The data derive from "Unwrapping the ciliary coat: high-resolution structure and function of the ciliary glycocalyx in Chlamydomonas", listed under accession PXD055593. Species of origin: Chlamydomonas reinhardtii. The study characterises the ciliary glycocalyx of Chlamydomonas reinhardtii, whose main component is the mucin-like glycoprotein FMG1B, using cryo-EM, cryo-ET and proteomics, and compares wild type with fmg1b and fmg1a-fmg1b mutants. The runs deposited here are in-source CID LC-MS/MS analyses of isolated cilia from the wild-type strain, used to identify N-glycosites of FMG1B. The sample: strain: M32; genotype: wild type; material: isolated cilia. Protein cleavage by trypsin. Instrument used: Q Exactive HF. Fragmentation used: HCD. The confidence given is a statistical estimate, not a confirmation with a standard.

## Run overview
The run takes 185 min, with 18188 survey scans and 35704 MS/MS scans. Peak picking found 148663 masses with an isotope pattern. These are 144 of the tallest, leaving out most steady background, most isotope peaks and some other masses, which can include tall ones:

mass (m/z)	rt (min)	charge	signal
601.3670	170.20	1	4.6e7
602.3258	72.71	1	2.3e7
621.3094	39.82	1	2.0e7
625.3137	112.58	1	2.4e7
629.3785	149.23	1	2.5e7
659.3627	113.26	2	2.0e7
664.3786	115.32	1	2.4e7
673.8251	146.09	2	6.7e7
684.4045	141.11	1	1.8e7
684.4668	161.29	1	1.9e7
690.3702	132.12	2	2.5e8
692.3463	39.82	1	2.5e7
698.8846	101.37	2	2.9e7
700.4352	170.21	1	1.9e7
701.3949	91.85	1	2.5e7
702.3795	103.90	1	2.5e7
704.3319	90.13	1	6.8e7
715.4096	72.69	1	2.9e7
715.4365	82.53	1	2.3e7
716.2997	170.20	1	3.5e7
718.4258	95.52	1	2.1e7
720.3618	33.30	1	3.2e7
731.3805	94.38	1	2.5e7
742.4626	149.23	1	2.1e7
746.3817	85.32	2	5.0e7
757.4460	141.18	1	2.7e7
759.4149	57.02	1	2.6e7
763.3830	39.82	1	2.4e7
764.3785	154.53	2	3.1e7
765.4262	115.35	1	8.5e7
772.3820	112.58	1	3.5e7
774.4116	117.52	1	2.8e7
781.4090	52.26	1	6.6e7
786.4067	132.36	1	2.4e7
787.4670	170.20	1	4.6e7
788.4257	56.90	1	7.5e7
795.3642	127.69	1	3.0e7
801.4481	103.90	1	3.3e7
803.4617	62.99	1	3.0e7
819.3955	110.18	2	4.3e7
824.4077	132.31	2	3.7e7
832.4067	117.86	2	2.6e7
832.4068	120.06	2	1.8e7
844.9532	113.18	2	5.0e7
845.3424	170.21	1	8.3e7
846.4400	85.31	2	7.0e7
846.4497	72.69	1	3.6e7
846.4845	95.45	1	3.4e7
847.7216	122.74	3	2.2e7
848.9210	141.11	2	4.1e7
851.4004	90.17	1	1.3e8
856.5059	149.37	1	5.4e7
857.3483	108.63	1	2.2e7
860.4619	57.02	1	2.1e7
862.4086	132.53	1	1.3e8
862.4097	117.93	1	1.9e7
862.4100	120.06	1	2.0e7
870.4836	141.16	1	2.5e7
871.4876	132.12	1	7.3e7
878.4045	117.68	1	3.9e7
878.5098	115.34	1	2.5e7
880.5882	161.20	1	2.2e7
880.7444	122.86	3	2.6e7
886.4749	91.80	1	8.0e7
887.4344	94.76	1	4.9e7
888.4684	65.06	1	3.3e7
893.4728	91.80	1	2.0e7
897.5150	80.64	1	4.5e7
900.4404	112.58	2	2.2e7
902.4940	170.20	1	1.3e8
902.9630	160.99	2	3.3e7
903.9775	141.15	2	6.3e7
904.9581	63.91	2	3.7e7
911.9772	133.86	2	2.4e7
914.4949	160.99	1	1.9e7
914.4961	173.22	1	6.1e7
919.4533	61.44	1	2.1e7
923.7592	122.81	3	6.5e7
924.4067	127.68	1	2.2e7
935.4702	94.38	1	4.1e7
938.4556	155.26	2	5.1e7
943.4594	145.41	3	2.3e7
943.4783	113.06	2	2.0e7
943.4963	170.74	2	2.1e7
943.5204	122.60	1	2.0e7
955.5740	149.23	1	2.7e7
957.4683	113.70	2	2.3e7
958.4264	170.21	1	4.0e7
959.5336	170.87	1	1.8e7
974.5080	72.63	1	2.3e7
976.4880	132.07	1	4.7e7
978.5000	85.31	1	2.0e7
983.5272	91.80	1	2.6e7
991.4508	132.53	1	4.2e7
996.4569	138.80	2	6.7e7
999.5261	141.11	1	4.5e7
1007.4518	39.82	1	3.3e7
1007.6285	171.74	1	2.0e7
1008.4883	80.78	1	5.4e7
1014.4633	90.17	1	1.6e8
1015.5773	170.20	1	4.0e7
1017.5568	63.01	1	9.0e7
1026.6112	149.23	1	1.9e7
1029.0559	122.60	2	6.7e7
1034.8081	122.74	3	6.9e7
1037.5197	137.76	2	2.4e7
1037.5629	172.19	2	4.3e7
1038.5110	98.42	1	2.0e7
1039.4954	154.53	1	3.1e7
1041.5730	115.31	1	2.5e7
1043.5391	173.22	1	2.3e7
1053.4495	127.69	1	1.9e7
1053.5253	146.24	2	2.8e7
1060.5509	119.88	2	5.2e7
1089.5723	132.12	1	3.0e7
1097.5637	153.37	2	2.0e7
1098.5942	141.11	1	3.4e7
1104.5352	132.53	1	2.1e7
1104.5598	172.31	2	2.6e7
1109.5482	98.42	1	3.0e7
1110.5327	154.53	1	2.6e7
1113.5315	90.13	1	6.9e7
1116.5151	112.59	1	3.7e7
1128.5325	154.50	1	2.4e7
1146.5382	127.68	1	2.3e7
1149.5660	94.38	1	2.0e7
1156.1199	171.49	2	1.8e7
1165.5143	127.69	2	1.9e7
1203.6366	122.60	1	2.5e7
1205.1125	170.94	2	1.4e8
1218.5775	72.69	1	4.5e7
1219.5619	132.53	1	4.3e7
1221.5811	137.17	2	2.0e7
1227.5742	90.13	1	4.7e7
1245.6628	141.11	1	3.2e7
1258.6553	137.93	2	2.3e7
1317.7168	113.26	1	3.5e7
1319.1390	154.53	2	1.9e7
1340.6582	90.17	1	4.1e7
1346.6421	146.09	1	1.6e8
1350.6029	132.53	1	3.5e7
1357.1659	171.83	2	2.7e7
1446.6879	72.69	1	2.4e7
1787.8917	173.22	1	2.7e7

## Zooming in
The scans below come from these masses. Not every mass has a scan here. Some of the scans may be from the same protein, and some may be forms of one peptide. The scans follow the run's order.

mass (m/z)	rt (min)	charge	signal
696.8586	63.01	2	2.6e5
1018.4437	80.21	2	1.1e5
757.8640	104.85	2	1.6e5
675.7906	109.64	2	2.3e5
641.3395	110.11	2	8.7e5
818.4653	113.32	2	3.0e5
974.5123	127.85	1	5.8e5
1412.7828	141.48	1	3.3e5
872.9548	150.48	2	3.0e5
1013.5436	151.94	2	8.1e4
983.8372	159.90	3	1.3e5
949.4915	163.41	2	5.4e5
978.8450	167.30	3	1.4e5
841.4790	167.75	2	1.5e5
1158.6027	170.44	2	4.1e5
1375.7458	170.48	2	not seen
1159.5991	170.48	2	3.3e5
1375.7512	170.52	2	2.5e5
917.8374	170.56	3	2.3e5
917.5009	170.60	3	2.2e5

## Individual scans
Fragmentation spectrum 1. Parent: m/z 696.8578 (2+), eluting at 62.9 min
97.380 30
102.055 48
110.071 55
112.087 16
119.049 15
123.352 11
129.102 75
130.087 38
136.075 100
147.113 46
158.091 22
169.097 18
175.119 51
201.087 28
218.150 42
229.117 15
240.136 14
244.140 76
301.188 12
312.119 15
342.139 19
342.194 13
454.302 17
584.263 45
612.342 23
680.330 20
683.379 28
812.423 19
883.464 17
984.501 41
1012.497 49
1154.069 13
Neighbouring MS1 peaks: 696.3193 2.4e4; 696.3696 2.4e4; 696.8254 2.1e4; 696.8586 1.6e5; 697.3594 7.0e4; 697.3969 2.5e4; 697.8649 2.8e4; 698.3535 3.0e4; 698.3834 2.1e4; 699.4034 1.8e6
Assigned peaks:
102.055	imm E
112.087	imm R-NH3
129.102	y1-H2O
130.087	y1-NH3
136.075	imm Y
147.113	y1
218.150	y2
342.194	b7++
612.342	b6
683.379	b7
812.423	b8
883.464	b9
984.501	a10
1012.497	b10
First choice: RAALAEAEAEYAK (confident)
From: AAA+ ATPase domain-containing protein (CHLRE_02g107050v5, A0A2K3E2P7)

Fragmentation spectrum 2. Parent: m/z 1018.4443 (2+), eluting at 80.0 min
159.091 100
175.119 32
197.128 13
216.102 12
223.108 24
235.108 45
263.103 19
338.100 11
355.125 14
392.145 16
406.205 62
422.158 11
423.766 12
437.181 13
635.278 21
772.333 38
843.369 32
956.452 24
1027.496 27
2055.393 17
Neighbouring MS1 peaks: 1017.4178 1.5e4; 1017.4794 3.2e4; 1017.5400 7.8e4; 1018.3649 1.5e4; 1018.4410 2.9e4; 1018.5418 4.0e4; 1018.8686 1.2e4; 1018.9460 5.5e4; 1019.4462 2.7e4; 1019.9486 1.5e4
Assigned peaks:
159.091	imm W
175.119	y1
223.108	a2
406.205	y4
437.181	b3
635.278	y7
772.333	y8
843.369	y9
956.452	y10
1027.496	y11
First choice: SYWEENEAALAHGGDSSGR (probable)
From: AAA+ ATPase domain-containing protein (CHLRE_02g107050v5, A0A2K3E2P7)

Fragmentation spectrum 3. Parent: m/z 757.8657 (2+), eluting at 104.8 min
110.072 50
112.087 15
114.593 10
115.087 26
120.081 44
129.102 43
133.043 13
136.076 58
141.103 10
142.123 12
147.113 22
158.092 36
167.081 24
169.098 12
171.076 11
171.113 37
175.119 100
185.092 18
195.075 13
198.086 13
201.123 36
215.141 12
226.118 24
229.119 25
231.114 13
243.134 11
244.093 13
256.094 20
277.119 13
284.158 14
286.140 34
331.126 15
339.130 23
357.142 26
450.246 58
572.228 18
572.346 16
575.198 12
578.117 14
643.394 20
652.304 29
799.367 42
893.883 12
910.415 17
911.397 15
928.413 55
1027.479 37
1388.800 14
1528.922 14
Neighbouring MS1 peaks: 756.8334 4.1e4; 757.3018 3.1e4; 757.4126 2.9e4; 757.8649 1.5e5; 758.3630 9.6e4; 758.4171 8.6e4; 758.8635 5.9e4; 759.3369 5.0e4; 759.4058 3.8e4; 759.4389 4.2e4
Assigned peaks:
112.087	imm R-NH3
120.081	imm F
158.092	y1-NH3
171.113	b2
175.119	y1
201.123	TV internal
229.119	VE internal
244.093	DQ internal
277.119	EF internal
286.140	b3
331.126	SDQ internal
450.246	y3
652.304	y5
799.367	y6
911.397	y7-NH3
928.413	y7
1027.479	y8
First choice: LGDTTVEFSDQFR (confident)
From: AAA+ ATPase domain-containing protein (CHLRE_02g107050v5, A0A2K3E2P7)

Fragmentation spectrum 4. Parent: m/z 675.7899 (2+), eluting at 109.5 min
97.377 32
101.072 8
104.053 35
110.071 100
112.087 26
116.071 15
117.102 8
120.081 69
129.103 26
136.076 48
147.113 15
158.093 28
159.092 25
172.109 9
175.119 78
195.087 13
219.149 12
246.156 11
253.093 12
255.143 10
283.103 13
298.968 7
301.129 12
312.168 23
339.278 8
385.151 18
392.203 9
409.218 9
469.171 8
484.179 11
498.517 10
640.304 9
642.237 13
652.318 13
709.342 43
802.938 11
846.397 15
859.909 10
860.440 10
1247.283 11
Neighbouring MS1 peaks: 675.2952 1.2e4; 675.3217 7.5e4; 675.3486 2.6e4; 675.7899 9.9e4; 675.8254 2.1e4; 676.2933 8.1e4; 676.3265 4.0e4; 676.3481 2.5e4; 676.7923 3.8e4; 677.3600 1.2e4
Assigned peaks:
101.072	imm Q
104.053	imm M
110.071	imm H
112.087	imm R-NH3
120.081	imm F
136.076	imm Y
158.093	y1-NH3
159.092	imm W
175.119	y1
195.087	HG internal
246.156	y2
253.093	DH internal
301.129	GGW internal
409.218	y3
642.237	b5
652.318	y5
709.342	y6
846.397	y7
First choice: [Gln->pyro-Glu]-QFMDHGGWYAR (confident)
From: AAA+ ATPase domain-containing protein (CHLRE_02g107050v5, A0A2K3E2P7)

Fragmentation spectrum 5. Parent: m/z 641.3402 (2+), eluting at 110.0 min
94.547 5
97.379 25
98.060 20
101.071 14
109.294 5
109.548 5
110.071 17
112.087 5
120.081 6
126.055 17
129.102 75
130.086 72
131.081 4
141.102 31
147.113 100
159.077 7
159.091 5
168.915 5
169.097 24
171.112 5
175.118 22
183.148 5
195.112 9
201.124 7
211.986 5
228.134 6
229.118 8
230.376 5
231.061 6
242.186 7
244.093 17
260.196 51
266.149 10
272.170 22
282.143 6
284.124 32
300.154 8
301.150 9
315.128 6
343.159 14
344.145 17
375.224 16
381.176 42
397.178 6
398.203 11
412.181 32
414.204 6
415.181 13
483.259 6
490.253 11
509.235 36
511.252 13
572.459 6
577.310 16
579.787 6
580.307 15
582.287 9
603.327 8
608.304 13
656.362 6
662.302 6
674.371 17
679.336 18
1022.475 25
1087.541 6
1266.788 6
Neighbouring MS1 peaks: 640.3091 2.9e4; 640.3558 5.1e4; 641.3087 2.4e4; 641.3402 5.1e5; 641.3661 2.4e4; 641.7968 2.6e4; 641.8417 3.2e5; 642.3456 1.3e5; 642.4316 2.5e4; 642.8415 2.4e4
Assigned peaks:
101.071	imm Q
129.102	y1-H2O
130.086	y1-NH3
141.102	PA-CO internal
147.113	y1
169.097	PA internal
171.112	VA internal
195.112	b2
201.124	LD-CO internal
228.134	QV internal
229.118	LD internal
231.061	DD internal
242.186	y2-H2O
244.093	DQ internal
260.196	y2
266.149	b3
284.124	PAD internal
300.154	ALD internal
315.128	ADQ internal
343.159	DQV internal
344.145	LDD internal
375.224	y3
381.176	b4
412.181	PADQ internal
415.181	ALDD internal
490.253	y4
509.235	b5
511.252	PADQV internal
580.307	a6
582.287	PADQVA internal
608.304	b6
656.362	y6-H2O
674.371	y6
679.336	b7
1022.475	b10
First choice: PPADQVALDDLK (confident)
From: AAA+ ATPase domain-containing protein (CHLRE_02g107050v5, A0A2K3E2P7)

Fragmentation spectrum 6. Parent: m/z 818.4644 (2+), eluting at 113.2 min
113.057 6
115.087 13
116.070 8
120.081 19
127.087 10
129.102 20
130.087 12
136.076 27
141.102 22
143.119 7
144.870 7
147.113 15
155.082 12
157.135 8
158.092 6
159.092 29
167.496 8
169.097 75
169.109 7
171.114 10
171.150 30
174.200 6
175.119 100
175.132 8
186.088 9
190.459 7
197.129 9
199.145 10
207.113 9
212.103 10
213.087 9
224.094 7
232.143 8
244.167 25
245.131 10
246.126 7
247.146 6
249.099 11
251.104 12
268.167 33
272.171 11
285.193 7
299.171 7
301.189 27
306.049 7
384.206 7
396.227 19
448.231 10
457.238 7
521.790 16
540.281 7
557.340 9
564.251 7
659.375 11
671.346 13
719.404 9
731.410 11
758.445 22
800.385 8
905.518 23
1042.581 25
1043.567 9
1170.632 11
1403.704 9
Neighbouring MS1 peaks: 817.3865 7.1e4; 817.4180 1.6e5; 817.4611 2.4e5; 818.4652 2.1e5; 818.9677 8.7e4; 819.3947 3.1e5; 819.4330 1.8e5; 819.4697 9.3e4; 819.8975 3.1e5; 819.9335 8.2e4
Assigned peaks:
120.081	imm F
129.102	y1-H2O
130.087	y1-NH3
147.113	y1
171.150	a2
199.145	b2
244.167	y2
268.167	VPA internal
299.171	AVQ internal
301.189	y3
384.206	HFV internal
396.227	PAVQ internal
521.790	y10++
659.375	y7
719.404	y14++
758.445	y8
905.518	y9
1042.581	y10
1170.632	y11
First choice: VVPAVQHFVASSLGPK (confident)
From: AAA+ ATPase domain-containing protein (CHLRE_02g107050v5, A0A2K3E2P7)

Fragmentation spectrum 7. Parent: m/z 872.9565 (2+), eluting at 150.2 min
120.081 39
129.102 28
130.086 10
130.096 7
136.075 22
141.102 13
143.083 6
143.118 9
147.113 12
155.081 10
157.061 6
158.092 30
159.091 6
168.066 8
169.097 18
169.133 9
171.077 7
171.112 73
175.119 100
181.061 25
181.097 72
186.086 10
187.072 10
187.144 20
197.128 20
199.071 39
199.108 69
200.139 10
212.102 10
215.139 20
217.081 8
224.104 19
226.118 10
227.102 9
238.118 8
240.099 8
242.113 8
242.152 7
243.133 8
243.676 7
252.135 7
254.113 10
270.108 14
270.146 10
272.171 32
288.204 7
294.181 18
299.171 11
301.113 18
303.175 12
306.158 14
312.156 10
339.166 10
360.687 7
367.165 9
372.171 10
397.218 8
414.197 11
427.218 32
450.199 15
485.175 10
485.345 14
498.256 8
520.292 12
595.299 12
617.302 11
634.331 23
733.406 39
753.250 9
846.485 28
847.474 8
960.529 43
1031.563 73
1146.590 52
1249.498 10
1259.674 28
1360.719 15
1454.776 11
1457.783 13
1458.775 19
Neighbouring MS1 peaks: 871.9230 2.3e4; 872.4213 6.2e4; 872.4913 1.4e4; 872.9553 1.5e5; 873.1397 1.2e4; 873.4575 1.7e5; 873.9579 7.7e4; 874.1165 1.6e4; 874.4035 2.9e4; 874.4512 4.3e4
Assigned peaks:
158.092	y1-NH3
175.119	y1
199.071	b2-H2O
217.081	b2
252.135	APT-H2O internal
270.108	b3-H2O
270.146	APT internal
299.171	ANL internal
301.113	DAN internal
306.158	y2
367.165	b4-H2O
414.197	LDAN internal
427.218	PTLD internal
498.256	PTLDA internal
520.292	y4
617.302	y5-NH3
634.331	y5
733.406	y6
846.485	y7
960.529	y8
1031.563	y9
1146.590	y10
1259.674	y11
1360.719	y12
1457.783	y13
1458.775	y13 13C
First choice: ESAPTLDANLVNTLMR (confident)
From: AAA+ ATPase domain-containing protein (CHLRE_02g107050v5, A0A2K3E2P7)

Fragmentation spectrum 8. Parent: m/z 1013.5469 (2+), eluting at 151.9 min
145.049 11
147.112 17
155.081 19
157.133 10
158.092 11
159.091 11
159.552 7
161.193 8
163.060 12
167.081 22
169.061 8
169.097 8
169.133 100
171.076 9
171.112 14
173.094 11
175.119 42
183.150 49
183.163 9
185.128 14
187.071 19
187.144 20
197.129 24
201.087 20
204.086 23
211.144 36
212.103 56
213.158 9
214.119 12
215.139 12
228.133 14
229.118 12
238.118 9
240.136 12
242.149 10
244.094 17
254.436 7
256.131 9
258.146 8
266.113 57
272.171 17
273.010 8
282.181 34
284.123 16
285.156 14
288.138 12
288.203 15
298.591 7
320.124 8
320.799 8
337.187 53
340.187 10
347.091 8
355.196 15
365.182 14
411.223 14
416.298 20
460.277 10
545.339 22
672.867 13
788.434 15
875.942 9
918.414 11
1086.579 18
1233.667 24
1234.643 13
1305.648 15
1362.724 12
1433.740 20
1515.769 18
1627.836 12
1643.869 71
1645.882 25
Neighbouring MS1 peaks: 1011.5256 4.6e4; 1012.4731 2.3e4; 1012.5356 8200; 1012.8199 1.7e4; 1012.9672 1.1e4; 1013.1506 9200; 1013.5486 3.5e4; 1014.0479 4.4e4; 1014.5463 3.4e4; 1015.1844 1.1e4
Assigned peaks:
147.112	y1
169.061	b2-H2O
187.071	b2
256.131	a3
266.113	b3-H2O
282.181	PLA internal
284.123	b3
365.182	b4-H2O
411.223	PLAE internal
416.298	y3
545.339	y4
788.434	y6
1086.579	y9
1233.667	y10
1362.724	y11
1433.740	y12
1643.869	y14
First choice: EGPVPLAEFNALQDELRK (probable)
From: AAA+ ATPase domain-containing protein (CHLRE_02g107050v5, A0A2K3E2P7)

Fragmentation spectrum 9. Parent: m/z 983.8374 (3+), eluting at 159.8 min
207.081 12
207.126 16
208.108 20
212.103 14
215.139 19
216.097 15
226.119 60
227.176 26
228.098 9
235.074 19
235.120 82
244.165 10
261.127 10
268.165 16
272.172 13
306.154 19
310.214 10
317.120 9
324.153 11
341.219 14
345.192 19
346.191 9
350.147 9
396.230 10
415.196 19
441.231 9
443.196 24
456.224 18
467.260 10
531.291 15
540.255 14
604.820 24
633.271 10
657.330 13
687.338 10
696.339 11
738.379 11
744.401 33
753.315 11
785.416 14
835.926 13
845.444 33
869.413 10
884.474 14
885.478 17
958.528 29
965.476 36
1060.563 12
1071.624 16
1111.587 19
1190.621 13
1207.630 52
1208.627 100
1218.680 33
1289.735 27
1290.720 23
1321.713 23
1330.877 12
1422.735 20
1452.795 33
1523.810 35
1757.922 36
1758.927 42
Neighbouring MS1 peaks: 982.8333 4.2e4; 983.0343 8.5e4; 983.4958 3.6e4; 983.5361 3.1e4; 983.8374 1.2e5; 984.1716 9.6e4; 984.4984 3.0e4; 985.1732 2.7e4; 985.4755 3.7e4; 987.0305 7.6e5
Assigned peaks:
216.097	TGG internal
227.176	b2
306.154	PHA internal
310.214	b3-CH4SO
350.147	DPH internal
531.291	y5
540.255	PHAYA internal
744.401	y8
845.444	y9
958.528	y10
1071.624	y11
1218.680	y12
1289.735	y13
1452.795	y14
1523.810	y15
1757.922	y17
1758.927	y17 13C
First choice: ILM[Oxidation]SGTESQLDPHAYAFLLTGGVGVAER via the M+1 peak (probable)
From: AAA+ ATPase domain-containing protein (CHLRE_02g107050v5, A0A2K3E2P7)

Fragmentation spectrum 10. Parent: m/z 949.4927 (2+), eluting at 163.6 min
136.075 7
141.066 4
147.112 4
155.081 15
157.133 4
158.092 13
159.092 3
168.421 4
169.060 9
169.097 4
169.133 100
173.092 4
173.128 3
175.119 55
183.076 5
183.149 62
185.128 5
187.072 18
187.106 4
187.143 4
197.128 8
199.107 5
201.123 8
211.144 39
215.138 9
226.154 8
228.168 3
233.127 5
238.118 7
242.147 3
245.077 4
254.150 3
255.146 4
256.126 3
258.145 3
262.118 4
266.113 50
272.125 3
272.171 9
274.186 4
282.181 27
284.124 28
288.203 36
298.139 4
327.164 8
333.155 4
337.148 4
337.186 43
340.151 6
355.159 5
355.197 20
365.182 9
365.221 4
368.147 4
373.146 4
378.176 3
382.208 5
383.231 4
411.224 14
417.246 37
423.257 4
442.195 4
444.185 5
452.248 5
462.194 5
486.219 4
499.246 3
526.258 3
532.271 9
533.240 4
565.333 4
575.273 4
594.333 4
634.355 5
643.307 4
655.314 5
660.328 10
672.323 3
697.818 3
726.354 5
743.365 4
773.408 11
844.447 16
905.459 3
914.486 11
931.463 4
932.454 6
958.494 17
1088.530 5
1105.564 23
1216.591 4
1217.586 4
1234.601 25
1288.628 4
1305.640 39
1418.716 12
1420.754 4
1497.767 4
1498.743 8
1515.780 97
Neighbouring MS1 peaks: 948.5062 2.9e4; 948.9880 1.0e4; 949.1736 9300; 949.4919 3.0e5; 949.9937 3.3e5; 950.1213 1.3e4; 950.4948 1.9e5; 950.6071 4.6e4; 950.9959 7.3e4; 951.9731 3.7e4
Against scan 8, the neutral mass is about 128.11 Da lighter. Recurring here: scan 8's b2 and b3. Moved by the same mass: scan 8's y6 to 660.328 (y5 here), y10 to 1105.564 (y9 here), y11 to 1234.601 (y10 here), y12 to 1305.640 (y11 here), y14 to 1515.780 (y13 here).
Assigned peaks:
155.081	GP internal
157.133	LA-CO internal
158.092	y1-NH3
169.060	b2-H2O
169.133	PV-CO internal
175.119	y1
183.149	PL-CO internal
185.128	LA internal
187.072	b2
197.128	PV internal
211.144	PL internal
242.147	LQ internal
245.077	DE internal
254.150	GPV internal
256.126	a3
262.118	FN internal
266.113	b3-H2O
282.181	PLA internal
284.124	b3
288.203	y2
333.155	FNA internal
365.182	b4-H2O
411.224	PLAE internal
417.246	y3
486.219	LQDE internal
532.271	y4
643.307	y5-NH3
660.328	y5
773.408	y6
844.447	y7
958.494	y8
1088.530	y9-NH3
1105.564	y9
1216.591	y10-H2O
1217.586	y10-NH3
1234.601	y10
1288.628	y11-NH3
1305.640	y11
1418.716	y12
1497.767	y13-H2O
1498.743	y13-NH3
1515.780	y13
First choice: EGPVPLAEFNALQDELR (confident)
From: AAA+ ATPase domain-containing protein (CHLRE_02g107050v5, A0A2K3E2P7)

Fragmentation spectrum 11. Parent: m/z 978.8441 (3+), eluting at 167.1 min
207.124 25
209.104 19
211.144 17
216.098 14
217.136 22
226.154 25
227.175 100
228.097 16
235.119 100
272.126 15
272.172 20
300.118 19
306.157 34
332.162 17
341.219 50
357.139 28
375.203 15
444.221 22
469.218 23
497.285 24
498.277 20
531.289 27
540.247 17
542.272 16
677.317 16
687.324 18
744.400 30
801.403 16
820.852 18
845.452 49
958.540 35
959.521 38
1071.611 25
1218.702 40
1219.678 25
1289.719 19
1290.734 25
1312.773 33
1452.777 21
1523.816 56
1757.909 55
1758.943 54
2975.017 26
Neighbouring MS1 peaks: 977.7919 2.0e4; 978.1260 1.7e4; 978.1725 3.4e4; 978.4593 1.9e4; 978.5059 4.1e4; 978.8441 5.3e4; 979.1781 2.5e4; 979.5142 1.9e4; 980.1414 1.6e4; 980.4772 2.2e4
Assigned peaks:
216.098	TGG internal
227.175	b2
306.157	PHA internal
332.162	LMS internal
375.203	y3
469.218	PHAY internal
531.289	y5
687.324	PHAYAF internal
744.400	y8
845.452	y9
958.540	y10
1071.611	y11
1218.702	y12
1289.719	y13
1452.777	y14
1523.816	y15
1757.909	y17
First choice: ILMSGTESQLDPHAYAFLLTGGVGVAER via the M+2 peak (probable)
From: AAA+ ATPase domain-containing protein (CHLRE_02g107050v5, A0A2K3E2P7)

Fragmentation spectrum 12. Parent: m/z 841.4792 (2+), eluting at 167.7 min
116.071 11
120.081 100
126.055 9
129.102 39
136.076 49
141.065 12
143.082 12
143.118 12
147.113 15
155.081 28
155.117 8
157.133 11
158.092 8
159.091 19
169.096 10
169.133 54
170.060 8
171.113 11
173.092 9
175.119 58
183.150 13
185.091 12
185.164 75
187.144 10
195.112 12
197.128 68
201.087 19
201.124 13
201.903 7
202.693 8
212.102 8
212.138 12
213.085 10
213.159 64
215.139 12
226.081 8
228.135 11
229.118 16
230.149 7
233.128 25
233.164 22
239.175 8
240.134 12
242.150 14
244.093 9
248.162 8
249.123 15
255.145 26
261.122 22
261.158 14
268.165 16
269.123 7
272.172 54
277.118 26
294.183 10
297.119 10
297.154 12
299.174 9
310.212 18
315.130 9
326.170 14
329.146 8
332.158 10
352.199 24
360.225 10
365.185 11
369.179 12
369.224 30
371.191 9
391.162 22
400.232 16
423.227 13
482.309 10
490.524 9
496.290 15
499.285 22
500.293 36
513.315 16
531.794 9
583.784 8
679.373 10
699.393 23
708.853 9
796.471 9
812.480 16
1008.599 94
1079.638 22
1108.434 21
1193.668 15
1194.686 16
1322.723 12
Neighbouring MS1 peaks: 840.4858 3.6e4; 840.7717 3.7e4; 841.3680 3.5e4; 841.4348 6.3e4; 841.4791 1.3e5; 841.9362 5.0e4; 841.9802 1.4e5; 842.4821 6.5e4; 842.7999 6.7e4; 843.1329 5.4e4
Assigned peaks:
120.081	imm F
158.092	y1-NH3
159.091	imm W
175.119	y1
185.164	a2
213.159	b2
255.145	y2-NH3
268.165	APV internal
272.172	y2
297.119	ENA-H2O internal
310.212	PVI internal
315.130	ENA internal
360.225	b3
391.162	FEN internal
400.232	y3
496.290	y4-NH3
513.315	y4
699.393	y5
812.480	y6
1008.599	y8
1079.638	y9
1193.668	y10
1322.723	y11
First choice: VLFENAPVIWLQPR (confident)
From: AAA+ ATPase domain-containing protein (CHLRE_02g107050v5, A0A2K3E2P7)

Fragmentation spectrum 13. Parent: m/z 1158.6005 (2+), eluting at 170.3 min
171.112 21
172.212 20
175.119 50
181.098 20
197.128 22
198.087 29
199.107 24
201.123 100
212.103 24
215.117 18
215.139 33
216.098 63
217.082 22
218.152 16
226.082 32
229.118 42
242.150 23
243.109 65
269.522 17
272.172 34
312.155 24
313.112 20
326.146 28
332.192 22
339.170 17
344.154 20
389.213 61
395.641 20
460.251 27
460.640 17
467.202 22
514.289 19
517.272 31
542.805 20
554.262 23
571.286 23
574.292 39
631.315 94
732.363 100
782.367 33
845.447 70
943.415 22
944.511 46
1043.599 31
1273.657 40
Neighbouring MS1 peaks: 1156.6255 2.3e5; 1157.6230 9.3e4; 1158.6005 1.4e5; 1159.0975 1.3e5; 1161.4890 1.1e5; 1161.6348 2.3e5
Assigned peaks:
197.128	TL-H2O internal
198.087	NT-H2O internal
201.123	a2
215.139	TL internal
216.098	NT internal
217.082	DT internal
218.152	y2
229.118	b2
242.150	LQ internal
243.109	QN internal
326.146	QNT-H2O internal
332.192	y4
339.170	b3-H2O
344.154	QNT internal
389.213	y5
460.251	y6
517.272	y7
554.262	b5-H2O
574.292	y8
631.315	y9
732.363	y10
782.367	b7-NH3
845.447	y11
944.511	y12
First choice: DLQNTNLMLDTLVLTGGGAGGGAK (confident)
From: AAA+ ATPase domain-containing protein (CHLRE_02g107050v5, A0A2K3E2P7)

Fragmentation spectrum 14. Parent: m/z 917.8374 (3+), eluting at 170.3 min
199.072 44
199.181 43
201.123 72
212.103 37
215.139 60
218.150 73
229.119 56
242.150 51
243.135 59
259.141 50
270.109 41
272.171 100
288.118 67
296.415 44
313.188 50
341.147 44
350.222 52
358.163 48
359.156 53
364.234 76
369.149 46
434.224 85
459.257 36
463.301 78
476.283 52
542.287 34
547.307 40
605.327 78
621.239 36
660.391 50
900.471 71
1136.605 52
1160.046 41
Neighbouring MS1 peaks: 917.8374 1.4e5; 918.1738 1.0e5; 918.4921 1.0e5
Assigned peaks:
199.181	a2
201.123	y2-NH3
218.150	y2
270.109	DAT-H2O internal
288.118	DAT internal
313.188	AIQ internal
358.163	LED internal
359.156	DATA internal
364.234	b3
434.224	y4
463.301	b4
547.307	y5
660.391	y6
1136.605	b11
First choice: ILHVLSSSQGNILEDATAIQILSEAK via the M+1 peak (probable)
From: AAA+ ATPase domain-containing protein (CHLRE_02g107050v5, A0A2K3E2P7)

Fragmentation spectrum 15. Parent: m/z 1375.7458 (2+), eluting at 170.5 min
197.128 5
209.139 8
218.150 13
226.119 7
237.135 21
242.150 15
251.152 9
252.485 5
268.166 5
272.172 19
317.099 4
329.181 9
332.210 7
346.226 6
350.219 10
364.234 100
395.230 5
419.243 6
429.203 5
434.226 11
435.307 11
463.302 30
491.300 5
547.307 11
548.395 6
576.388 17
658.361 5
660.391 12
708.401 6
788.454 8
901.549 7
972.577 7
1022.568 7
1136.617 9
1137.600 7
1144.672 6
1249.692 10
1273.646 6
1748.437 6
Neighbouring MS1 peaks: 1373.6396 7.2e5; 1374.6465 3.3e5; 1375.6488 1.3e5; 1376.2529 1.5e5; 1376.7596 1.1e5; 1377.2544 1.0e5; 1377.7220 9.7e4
Assigned peaks:
209.139	HV-CO internal
218.150	y2
237.135	HV internal
242.150	IQ internal
251.152	LH internal
329.181	y3-H2O
346.226	b3-H2O
350.219	LHV internal
364.234	b3
429.203	LEDA internal
434.226	y4
435.307	a4
463.302	b4
547.307	y5
548.395	a5
576.388	b5
660.391	y6
788.454	y7
901.549	y8
972.577	y9
1022.568	b10
1136.617	b11
1144.672	y11
1249.692	b12
First choice: ILHVLSSSQGNILEDATAIQILSEAK (confident)
From: AAA+ ATPase domain-containing protein (CHLRE_02g107050v5, A0A2K3E2P7)

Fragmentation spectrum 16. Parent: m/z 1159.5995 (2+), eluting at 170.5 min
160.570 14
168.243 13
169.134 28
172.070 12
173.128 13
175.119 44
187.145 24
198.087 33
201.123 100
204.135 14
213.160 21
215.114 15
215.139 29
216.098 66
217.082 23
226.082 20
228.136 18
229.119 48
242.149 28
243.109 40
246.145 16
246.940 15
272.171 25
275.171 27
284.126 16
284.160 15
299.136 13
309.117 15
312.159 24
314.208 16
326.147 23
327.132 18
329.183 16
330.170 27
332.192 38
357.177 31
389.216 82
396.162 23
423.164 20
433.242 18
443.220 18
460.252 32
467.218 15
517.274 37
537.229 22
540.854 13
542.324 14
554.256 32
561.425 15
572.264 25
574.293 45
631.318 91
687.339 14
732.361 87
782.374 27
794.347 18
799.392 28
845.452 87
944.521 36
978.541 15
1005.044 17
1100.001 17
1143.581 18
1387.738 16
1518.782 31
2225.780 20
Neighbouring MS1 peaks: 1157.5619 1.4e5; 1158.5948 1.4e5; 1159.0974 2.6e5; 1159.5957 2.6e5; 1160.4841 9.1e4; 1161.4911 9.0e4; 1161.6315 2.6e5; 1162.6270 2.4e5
Assigned peaks:
172.070	GGG internal
187.145	TL-CO internal
198.087	NT-H2O internal
201.123	a2
213.160	LV internal
215.114	QN-CO internal
215.139	TL internal
216.098	NT internal
217.082	DT internal
228.136	NL internal
229.119	b2
242.149	LQ internal
243.109	QN internal
275.171	y3
314.208	TLV internal
329.183	a3
332.192	y4
357.177	b3
389.216	y5
443.220	y6-NH3
460.252	y6
517.274	y7
554.256	b5-H2O
572.264	b5
574.293	y8
631.318	y9
732.361	y10
782.374	b7-NH3
799.392	b7
845.452	y11
944.521	y12
First choice: DLQNTNLMLDTLVLTGGGAGGGAK via the M+2 peak (confident)
From: AAA+ ATPase domain-containing protein (CHLRE_02g107050v5, A0A2K3E2P7)

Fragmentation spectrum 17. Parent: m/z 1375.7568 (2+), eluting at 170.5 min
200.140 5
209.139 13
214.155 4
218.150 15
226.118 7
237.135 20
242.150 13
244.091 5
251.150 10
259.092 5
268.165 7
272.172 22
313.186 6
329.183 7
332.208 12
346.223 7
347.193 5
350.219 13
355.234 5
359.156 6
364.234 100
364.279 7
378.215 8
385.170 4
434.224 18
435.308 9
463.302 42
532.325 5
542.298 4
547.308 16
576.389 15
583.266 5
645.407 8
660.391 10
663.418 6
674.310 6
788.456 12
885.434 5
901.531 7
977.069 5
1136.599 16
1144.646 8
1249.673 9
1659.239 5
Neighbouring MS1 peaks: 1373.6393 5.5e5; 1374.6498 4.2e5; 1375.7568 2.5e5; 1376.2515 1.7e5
Same precursor as scan 15 and at about the same time. The peaks in common include scan 15's b11, b12, y2, y4, y5, y6, y7 and y8.
Assigned peaks:
200.140	y2-H2O
209.139	HV-CO internal
214.155	IQ-CO internal
218.150	y2
237.135	HV internal
242.150	IQ internal
251.150	LH internal
313.186	AIQ internal
329.183	y3-H2O
346.223	b3-H2O
347.193	y3
350.219	LHV internal
355.234	IQI internal
359.156	DATA internal
364.234	b3
434.224	y4
435.308	a4
463.302	b4
547.308	y5
576.389	b5
645.407	b6-H2O
660.391	y6
663.418	b6
788.456	y7
901.531	y8
1136.599	b11
1144.646	y11
1249.673	b12
First choice: ILHVLSSSQGNILEDATAIQILSEAK (confident)
From: AAA+ ATPase domain-containing protein (CHLRE_02g107050v5, A0A2K3E2P7)

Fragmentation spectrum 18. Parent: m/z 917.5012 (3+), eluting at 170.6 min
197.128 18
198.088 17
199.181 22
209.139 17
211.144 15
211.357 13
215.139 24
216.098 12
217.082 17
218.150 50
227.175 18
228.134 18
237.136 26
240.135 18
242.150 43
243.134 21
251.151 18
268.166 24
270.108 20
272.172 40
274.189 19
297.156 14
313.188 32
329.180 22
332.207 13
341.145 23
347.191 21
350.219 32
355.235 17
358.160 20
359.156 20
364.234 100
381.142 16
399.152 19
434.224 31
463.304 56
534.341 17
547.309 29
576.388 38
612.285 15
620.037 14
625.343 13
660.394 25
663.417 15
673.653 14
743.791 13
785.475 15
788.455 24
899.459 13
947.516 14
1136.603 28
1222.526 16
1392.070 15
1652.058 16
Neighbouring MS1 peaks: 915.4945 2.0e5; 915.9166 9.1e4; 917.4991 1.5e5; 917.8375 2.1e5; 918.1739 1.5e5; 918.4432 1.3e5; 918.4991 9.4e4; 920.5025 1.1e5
Same neutral mass as scan 15, at another charge and at about the same time. Shared peaks include scan 15's b4, b5, b11, y2, y4, y5, y6 and y7.
Assigned peaks:
198.088	SQ-H2O internal
199.181	a2
209.139	HV-CO internal
215.139	LE-CO internal
216.098	SQ internal
217.082	SE internal
218.150	y2
227.175	b2
228.134	NI internal
237.136	HV internal
242.150	IQ internal
243.134	LE internal
251.151	LH internal
313.188	AIQ internal
329.180	y3-H2O
332.207	b6++
347.191	y3
350.219	LHV internal
355.235	IQI internal
358.160	LED internal
359.156	DATA internal
364.234	b3
434.224	y4
463.304	b4
547.309	y5
576.388	b5
625.343	b12++
660.394	y6
663.417	b6
788.455	y7
1136.603	b11
First choice: ILHVLSSSQGNILEDATAIQILSEAK (confident)
From: AAA+ ATPase domain-containing protein (CHLRE_02g107050v5, A0A2K3E2P7)

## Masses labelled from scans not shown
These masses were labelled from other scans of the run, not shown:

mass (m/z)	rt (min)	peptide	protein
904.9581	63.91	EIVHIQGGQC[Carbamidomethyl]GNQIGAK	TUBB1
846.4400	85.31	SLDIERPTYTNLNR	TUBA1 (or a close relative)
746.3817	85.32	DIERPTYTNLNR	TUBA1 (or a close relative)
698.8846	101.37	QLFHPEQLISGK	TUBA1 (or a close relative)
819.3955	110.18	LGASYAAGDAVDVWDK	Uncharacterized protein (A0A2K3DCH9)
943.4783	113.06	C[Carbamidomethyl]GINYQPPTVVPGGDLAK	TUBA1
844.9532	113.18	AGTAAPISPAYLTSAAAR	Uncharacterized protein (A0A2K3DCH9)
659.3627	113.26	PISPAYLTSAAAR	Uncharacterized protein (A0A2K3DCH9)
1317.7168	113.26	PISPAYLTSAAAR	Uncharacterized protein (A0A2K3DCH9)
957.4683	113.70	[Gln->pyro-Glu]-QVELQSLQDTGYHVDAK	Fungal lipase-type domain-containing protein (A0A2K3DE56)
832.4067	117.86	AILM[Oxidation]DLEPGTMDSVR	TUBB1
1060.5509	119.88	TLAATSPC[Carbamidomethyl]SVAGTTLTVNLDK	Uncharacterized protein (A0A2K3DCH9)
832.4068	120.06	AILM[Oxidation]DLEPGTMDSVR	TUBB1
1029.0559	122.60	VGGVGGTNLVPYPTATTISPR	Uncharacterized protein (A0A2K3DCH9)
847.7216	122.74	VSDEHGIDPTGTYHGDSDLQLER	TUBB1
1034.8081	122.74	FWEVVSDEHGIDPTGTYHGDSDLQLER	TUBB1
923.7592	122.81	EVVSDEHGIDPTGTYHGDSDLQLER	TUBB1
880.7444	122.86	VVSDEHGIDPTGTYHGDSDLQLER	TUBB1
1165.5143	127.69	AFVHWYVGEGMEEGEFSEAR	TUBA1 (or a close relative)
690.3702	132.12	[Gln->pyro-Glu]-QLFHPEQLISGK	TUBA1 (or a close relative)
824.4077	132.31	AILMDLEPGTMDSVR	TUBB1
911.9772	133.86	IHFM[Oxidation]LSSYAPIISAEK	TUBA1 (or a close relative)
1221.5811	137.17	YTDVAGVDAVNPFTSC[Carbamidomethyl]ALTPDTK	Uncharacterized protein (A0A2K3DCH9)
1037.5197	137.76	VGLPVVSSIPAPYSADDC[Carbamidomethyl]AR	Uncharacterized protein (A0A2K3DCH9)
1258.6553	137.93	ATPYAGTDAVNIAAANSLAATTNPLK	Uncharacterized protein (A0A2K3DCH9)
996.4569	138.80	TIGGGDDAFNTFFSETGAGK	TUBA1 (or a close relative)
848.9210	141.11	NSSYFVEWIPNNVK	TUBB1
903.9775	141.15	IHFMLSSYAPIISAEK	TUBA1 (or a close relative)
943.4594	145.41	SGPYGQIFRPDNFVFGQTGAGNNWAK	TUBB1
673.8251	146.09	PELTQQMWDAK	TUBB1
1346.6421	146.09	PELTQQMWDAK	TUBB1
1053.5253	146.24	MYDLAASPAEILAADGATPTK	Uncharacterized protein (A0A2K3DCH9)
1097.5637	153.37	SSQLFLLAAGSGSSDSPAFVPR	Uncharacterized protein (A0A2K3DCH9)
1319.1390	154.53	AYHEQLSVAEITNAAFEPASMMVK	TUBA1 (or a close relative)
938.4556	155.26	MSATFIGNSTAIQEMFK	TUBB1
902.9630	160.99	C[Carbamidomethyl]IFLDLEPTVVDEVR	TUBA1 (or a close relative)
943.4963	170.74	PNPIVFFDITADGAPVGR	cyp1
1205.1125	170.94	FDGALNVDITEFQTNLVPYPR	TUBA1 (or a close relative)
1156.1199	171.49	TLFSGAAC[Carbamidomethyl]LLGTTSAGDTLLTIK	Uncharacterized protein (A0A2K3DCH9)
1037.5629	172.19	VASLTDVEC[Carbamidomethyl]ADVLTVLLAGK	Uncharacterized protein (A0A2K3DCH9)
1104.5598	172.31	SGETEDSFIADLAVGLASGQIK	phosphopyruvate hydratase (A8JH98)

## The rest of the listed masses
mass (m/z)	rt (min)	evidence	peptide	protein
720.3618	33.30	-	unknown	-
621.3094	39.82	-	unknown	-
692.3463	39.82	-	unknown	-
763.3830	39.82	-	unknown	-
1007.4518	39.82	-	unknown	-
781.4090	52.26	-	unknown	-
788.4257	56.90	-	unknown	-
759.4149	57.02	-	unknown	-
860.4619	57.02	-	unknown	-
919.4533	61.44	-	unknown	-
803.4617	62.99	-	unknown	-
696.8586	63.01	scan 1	RAALAEAEAEYAK	AAA+ ATPase domain-containing protein (A0A2K3E2P7)
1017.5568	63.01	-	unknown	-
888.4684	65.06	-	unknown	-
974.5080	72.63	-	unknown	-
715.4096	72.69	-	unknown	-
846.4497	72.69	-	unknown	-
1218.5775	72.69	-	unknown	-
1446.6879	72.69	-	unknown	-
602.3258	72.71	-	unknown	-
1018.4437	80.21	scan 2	SYWEENEAALAHGGDSSGR	AAA+ ATPase domain-containing protein (A0A2K3E2P7)
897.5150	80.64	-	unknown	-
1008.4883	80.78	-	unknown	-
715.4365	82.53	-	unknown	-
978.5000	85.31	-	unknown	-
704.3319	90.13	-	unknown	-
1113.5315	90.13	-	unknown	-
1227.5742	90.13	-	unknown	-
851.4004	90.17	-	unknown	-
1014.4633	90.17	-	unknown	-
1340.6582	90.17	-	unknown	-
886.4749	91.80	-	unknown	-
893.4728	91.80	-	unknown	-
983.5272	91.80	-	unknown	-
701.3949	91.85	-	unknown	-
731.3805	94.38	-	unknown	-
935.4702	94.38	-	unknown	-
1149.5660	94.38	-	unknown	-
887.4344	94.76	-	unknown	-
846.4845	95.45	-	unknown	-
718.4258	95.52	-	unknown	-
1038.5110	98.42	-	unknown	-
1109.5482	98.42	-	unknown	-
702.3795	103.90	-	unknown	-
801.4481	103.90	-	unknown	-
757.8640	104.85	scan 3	LGDTTVEFSDQFR	AAA+ ATPase domain-containing protein (A0A2K3E2P7)
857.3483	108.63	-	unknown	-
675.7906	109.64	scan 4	[Gln->pyro-Glu]-QFMDHGGWYAR	AAA+ ATPase domain-containing protein (A0A2K3E2P7)
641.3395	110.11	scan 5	PPADQVALDDLK	AAA+ ATPase domain-containing protein (A0A2K3E2P7)
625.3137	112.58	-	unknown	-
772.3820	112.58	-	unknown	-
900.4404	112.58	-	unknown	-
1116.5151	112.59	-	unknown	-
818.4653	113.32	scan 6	VVPAVQHFVASSLGPK	AAA+ ATPase domain-containing protein (A0A2K3E2P7)
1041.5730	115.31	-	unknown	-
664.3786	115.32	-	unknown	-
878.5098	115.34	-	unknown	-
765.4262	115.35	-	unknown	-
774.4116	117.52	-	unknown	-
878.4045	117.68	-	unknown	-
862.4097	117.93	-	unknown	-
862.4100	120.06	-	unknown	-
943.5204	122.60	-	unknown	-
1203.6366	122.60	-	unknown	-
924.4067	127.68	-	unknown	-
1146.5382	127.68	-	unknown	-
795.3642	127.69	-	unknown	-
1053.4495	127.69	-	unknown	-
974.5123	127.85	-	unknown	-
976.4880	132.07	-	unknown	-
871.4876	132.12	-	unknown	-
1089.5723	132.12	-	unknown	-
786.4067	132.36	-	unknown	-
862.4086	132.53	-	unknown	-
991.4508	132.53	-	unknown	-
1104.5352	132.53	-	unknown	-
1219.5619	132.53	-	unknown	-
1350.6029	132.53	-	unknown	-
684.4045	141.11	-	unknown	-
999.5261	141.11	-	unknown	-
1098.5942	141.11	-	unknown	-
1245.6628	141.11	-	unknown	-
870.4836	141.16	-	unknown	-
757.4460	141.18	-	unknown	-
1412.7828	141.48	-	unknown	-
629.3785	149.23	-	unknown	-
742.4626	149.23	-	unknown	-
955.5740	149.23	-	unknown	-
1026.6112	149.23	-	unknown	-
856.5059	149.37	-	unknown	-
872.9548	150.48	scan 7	ESAPTLDANLVNTLMR	AAA+ ATPase domain-containing protein (A0A2K3E2P7)
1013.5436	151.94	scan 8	EGPVPLAEFNALQDELRK	AAA+ ATPase domain-containing protein (A0A2K3E2P7)
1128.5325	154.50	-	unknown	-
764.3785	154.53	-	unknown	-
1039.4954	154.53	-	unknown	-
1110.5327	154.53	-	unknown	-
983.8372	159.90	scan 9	ILM[Oxidation]SGTESQLDPHAYAFLLTGGVGVAER via the M+1 peak	AAA+ ATPase domain-containing protein (A0A2K3E2P7)
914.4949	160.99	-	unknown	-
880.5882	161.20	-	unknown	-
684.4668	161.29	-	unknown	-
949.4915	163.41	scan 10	EGPVPLAEFNALQDELR	AAA+ ATPase domain-containing protein (A0A2K3E2P7)
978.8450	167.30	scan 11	ILMSGTESQLDPHAYAFLLTGGVGVAER via the M+2 peak	AAA+ ATPase domain-containing protein (A0A2K3E2P7)
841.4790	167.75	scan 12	VLFENAPVIWLQPR	AAA+ ATPase domain-containing protein (A0A2K3E2P7)
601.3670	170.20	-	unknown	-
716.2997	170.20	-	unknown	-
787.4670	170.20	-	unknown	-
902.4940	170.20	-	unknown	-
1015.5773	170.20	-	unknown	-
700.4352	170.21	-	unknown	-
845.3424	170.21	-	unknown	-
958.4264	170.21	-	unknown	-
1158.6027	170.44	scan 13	DLQNTNLMLDTLVLTGGGAGGGAK	AAA+ ATPase domain-containing protein (A0A2K3E2P7)
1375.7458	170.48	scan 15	ILHVLSSSQGNILEDATAIQILSEAK	AAA+ ATPase domain-containing protein (A0A2K3E2P7)
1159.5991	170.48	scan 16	DLQNTNLMLDTLVLTGGGAGGGAK via the M+2 peak	AAA+ ATPase domain-containing protein (A0A2K3E2P7)
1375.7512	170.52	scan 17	ILHVLSSSQGNILEDATAIQILSEAK	AAA+ ATPase domain-containing protein (A0A2K3E2P7)
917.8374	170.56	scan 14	ILHVLSSSQGNILEDATAIQILSEAK via the M+1 peak	AAA+ ATPase domain-containing protein (A0A2K3E2P7)
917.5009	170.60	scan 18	ILHVLSSSQGNILEDATAIQILSEAK	AAA+ ATPase domain-containing protein (A0A2K3E2P7)
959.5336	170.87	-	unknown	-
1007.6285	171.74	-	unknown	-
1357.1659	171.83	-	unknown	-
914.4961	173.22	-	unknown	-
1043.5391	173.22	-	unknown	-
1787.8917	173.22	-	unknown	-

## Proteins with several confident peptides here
- Scans 1, 2, 3, 4, 5, 6, 7, 8, 9, 10, 11, 12, 13, 14, 15, 16, 17 and 18: 13 peptides of AAA+ ATPase domain-containing protein (CHLRE_02g107050v5, A0A2K3E2P7). These scans cover residues 281-298, 746-757, 1367-1385, 1914-1929, 2189-2199, 2943-2955, 3195-3207, 3280-3305, 3419-3446, 3528-3543, 3871-3894 and 4110-4123 of its 4185 residues.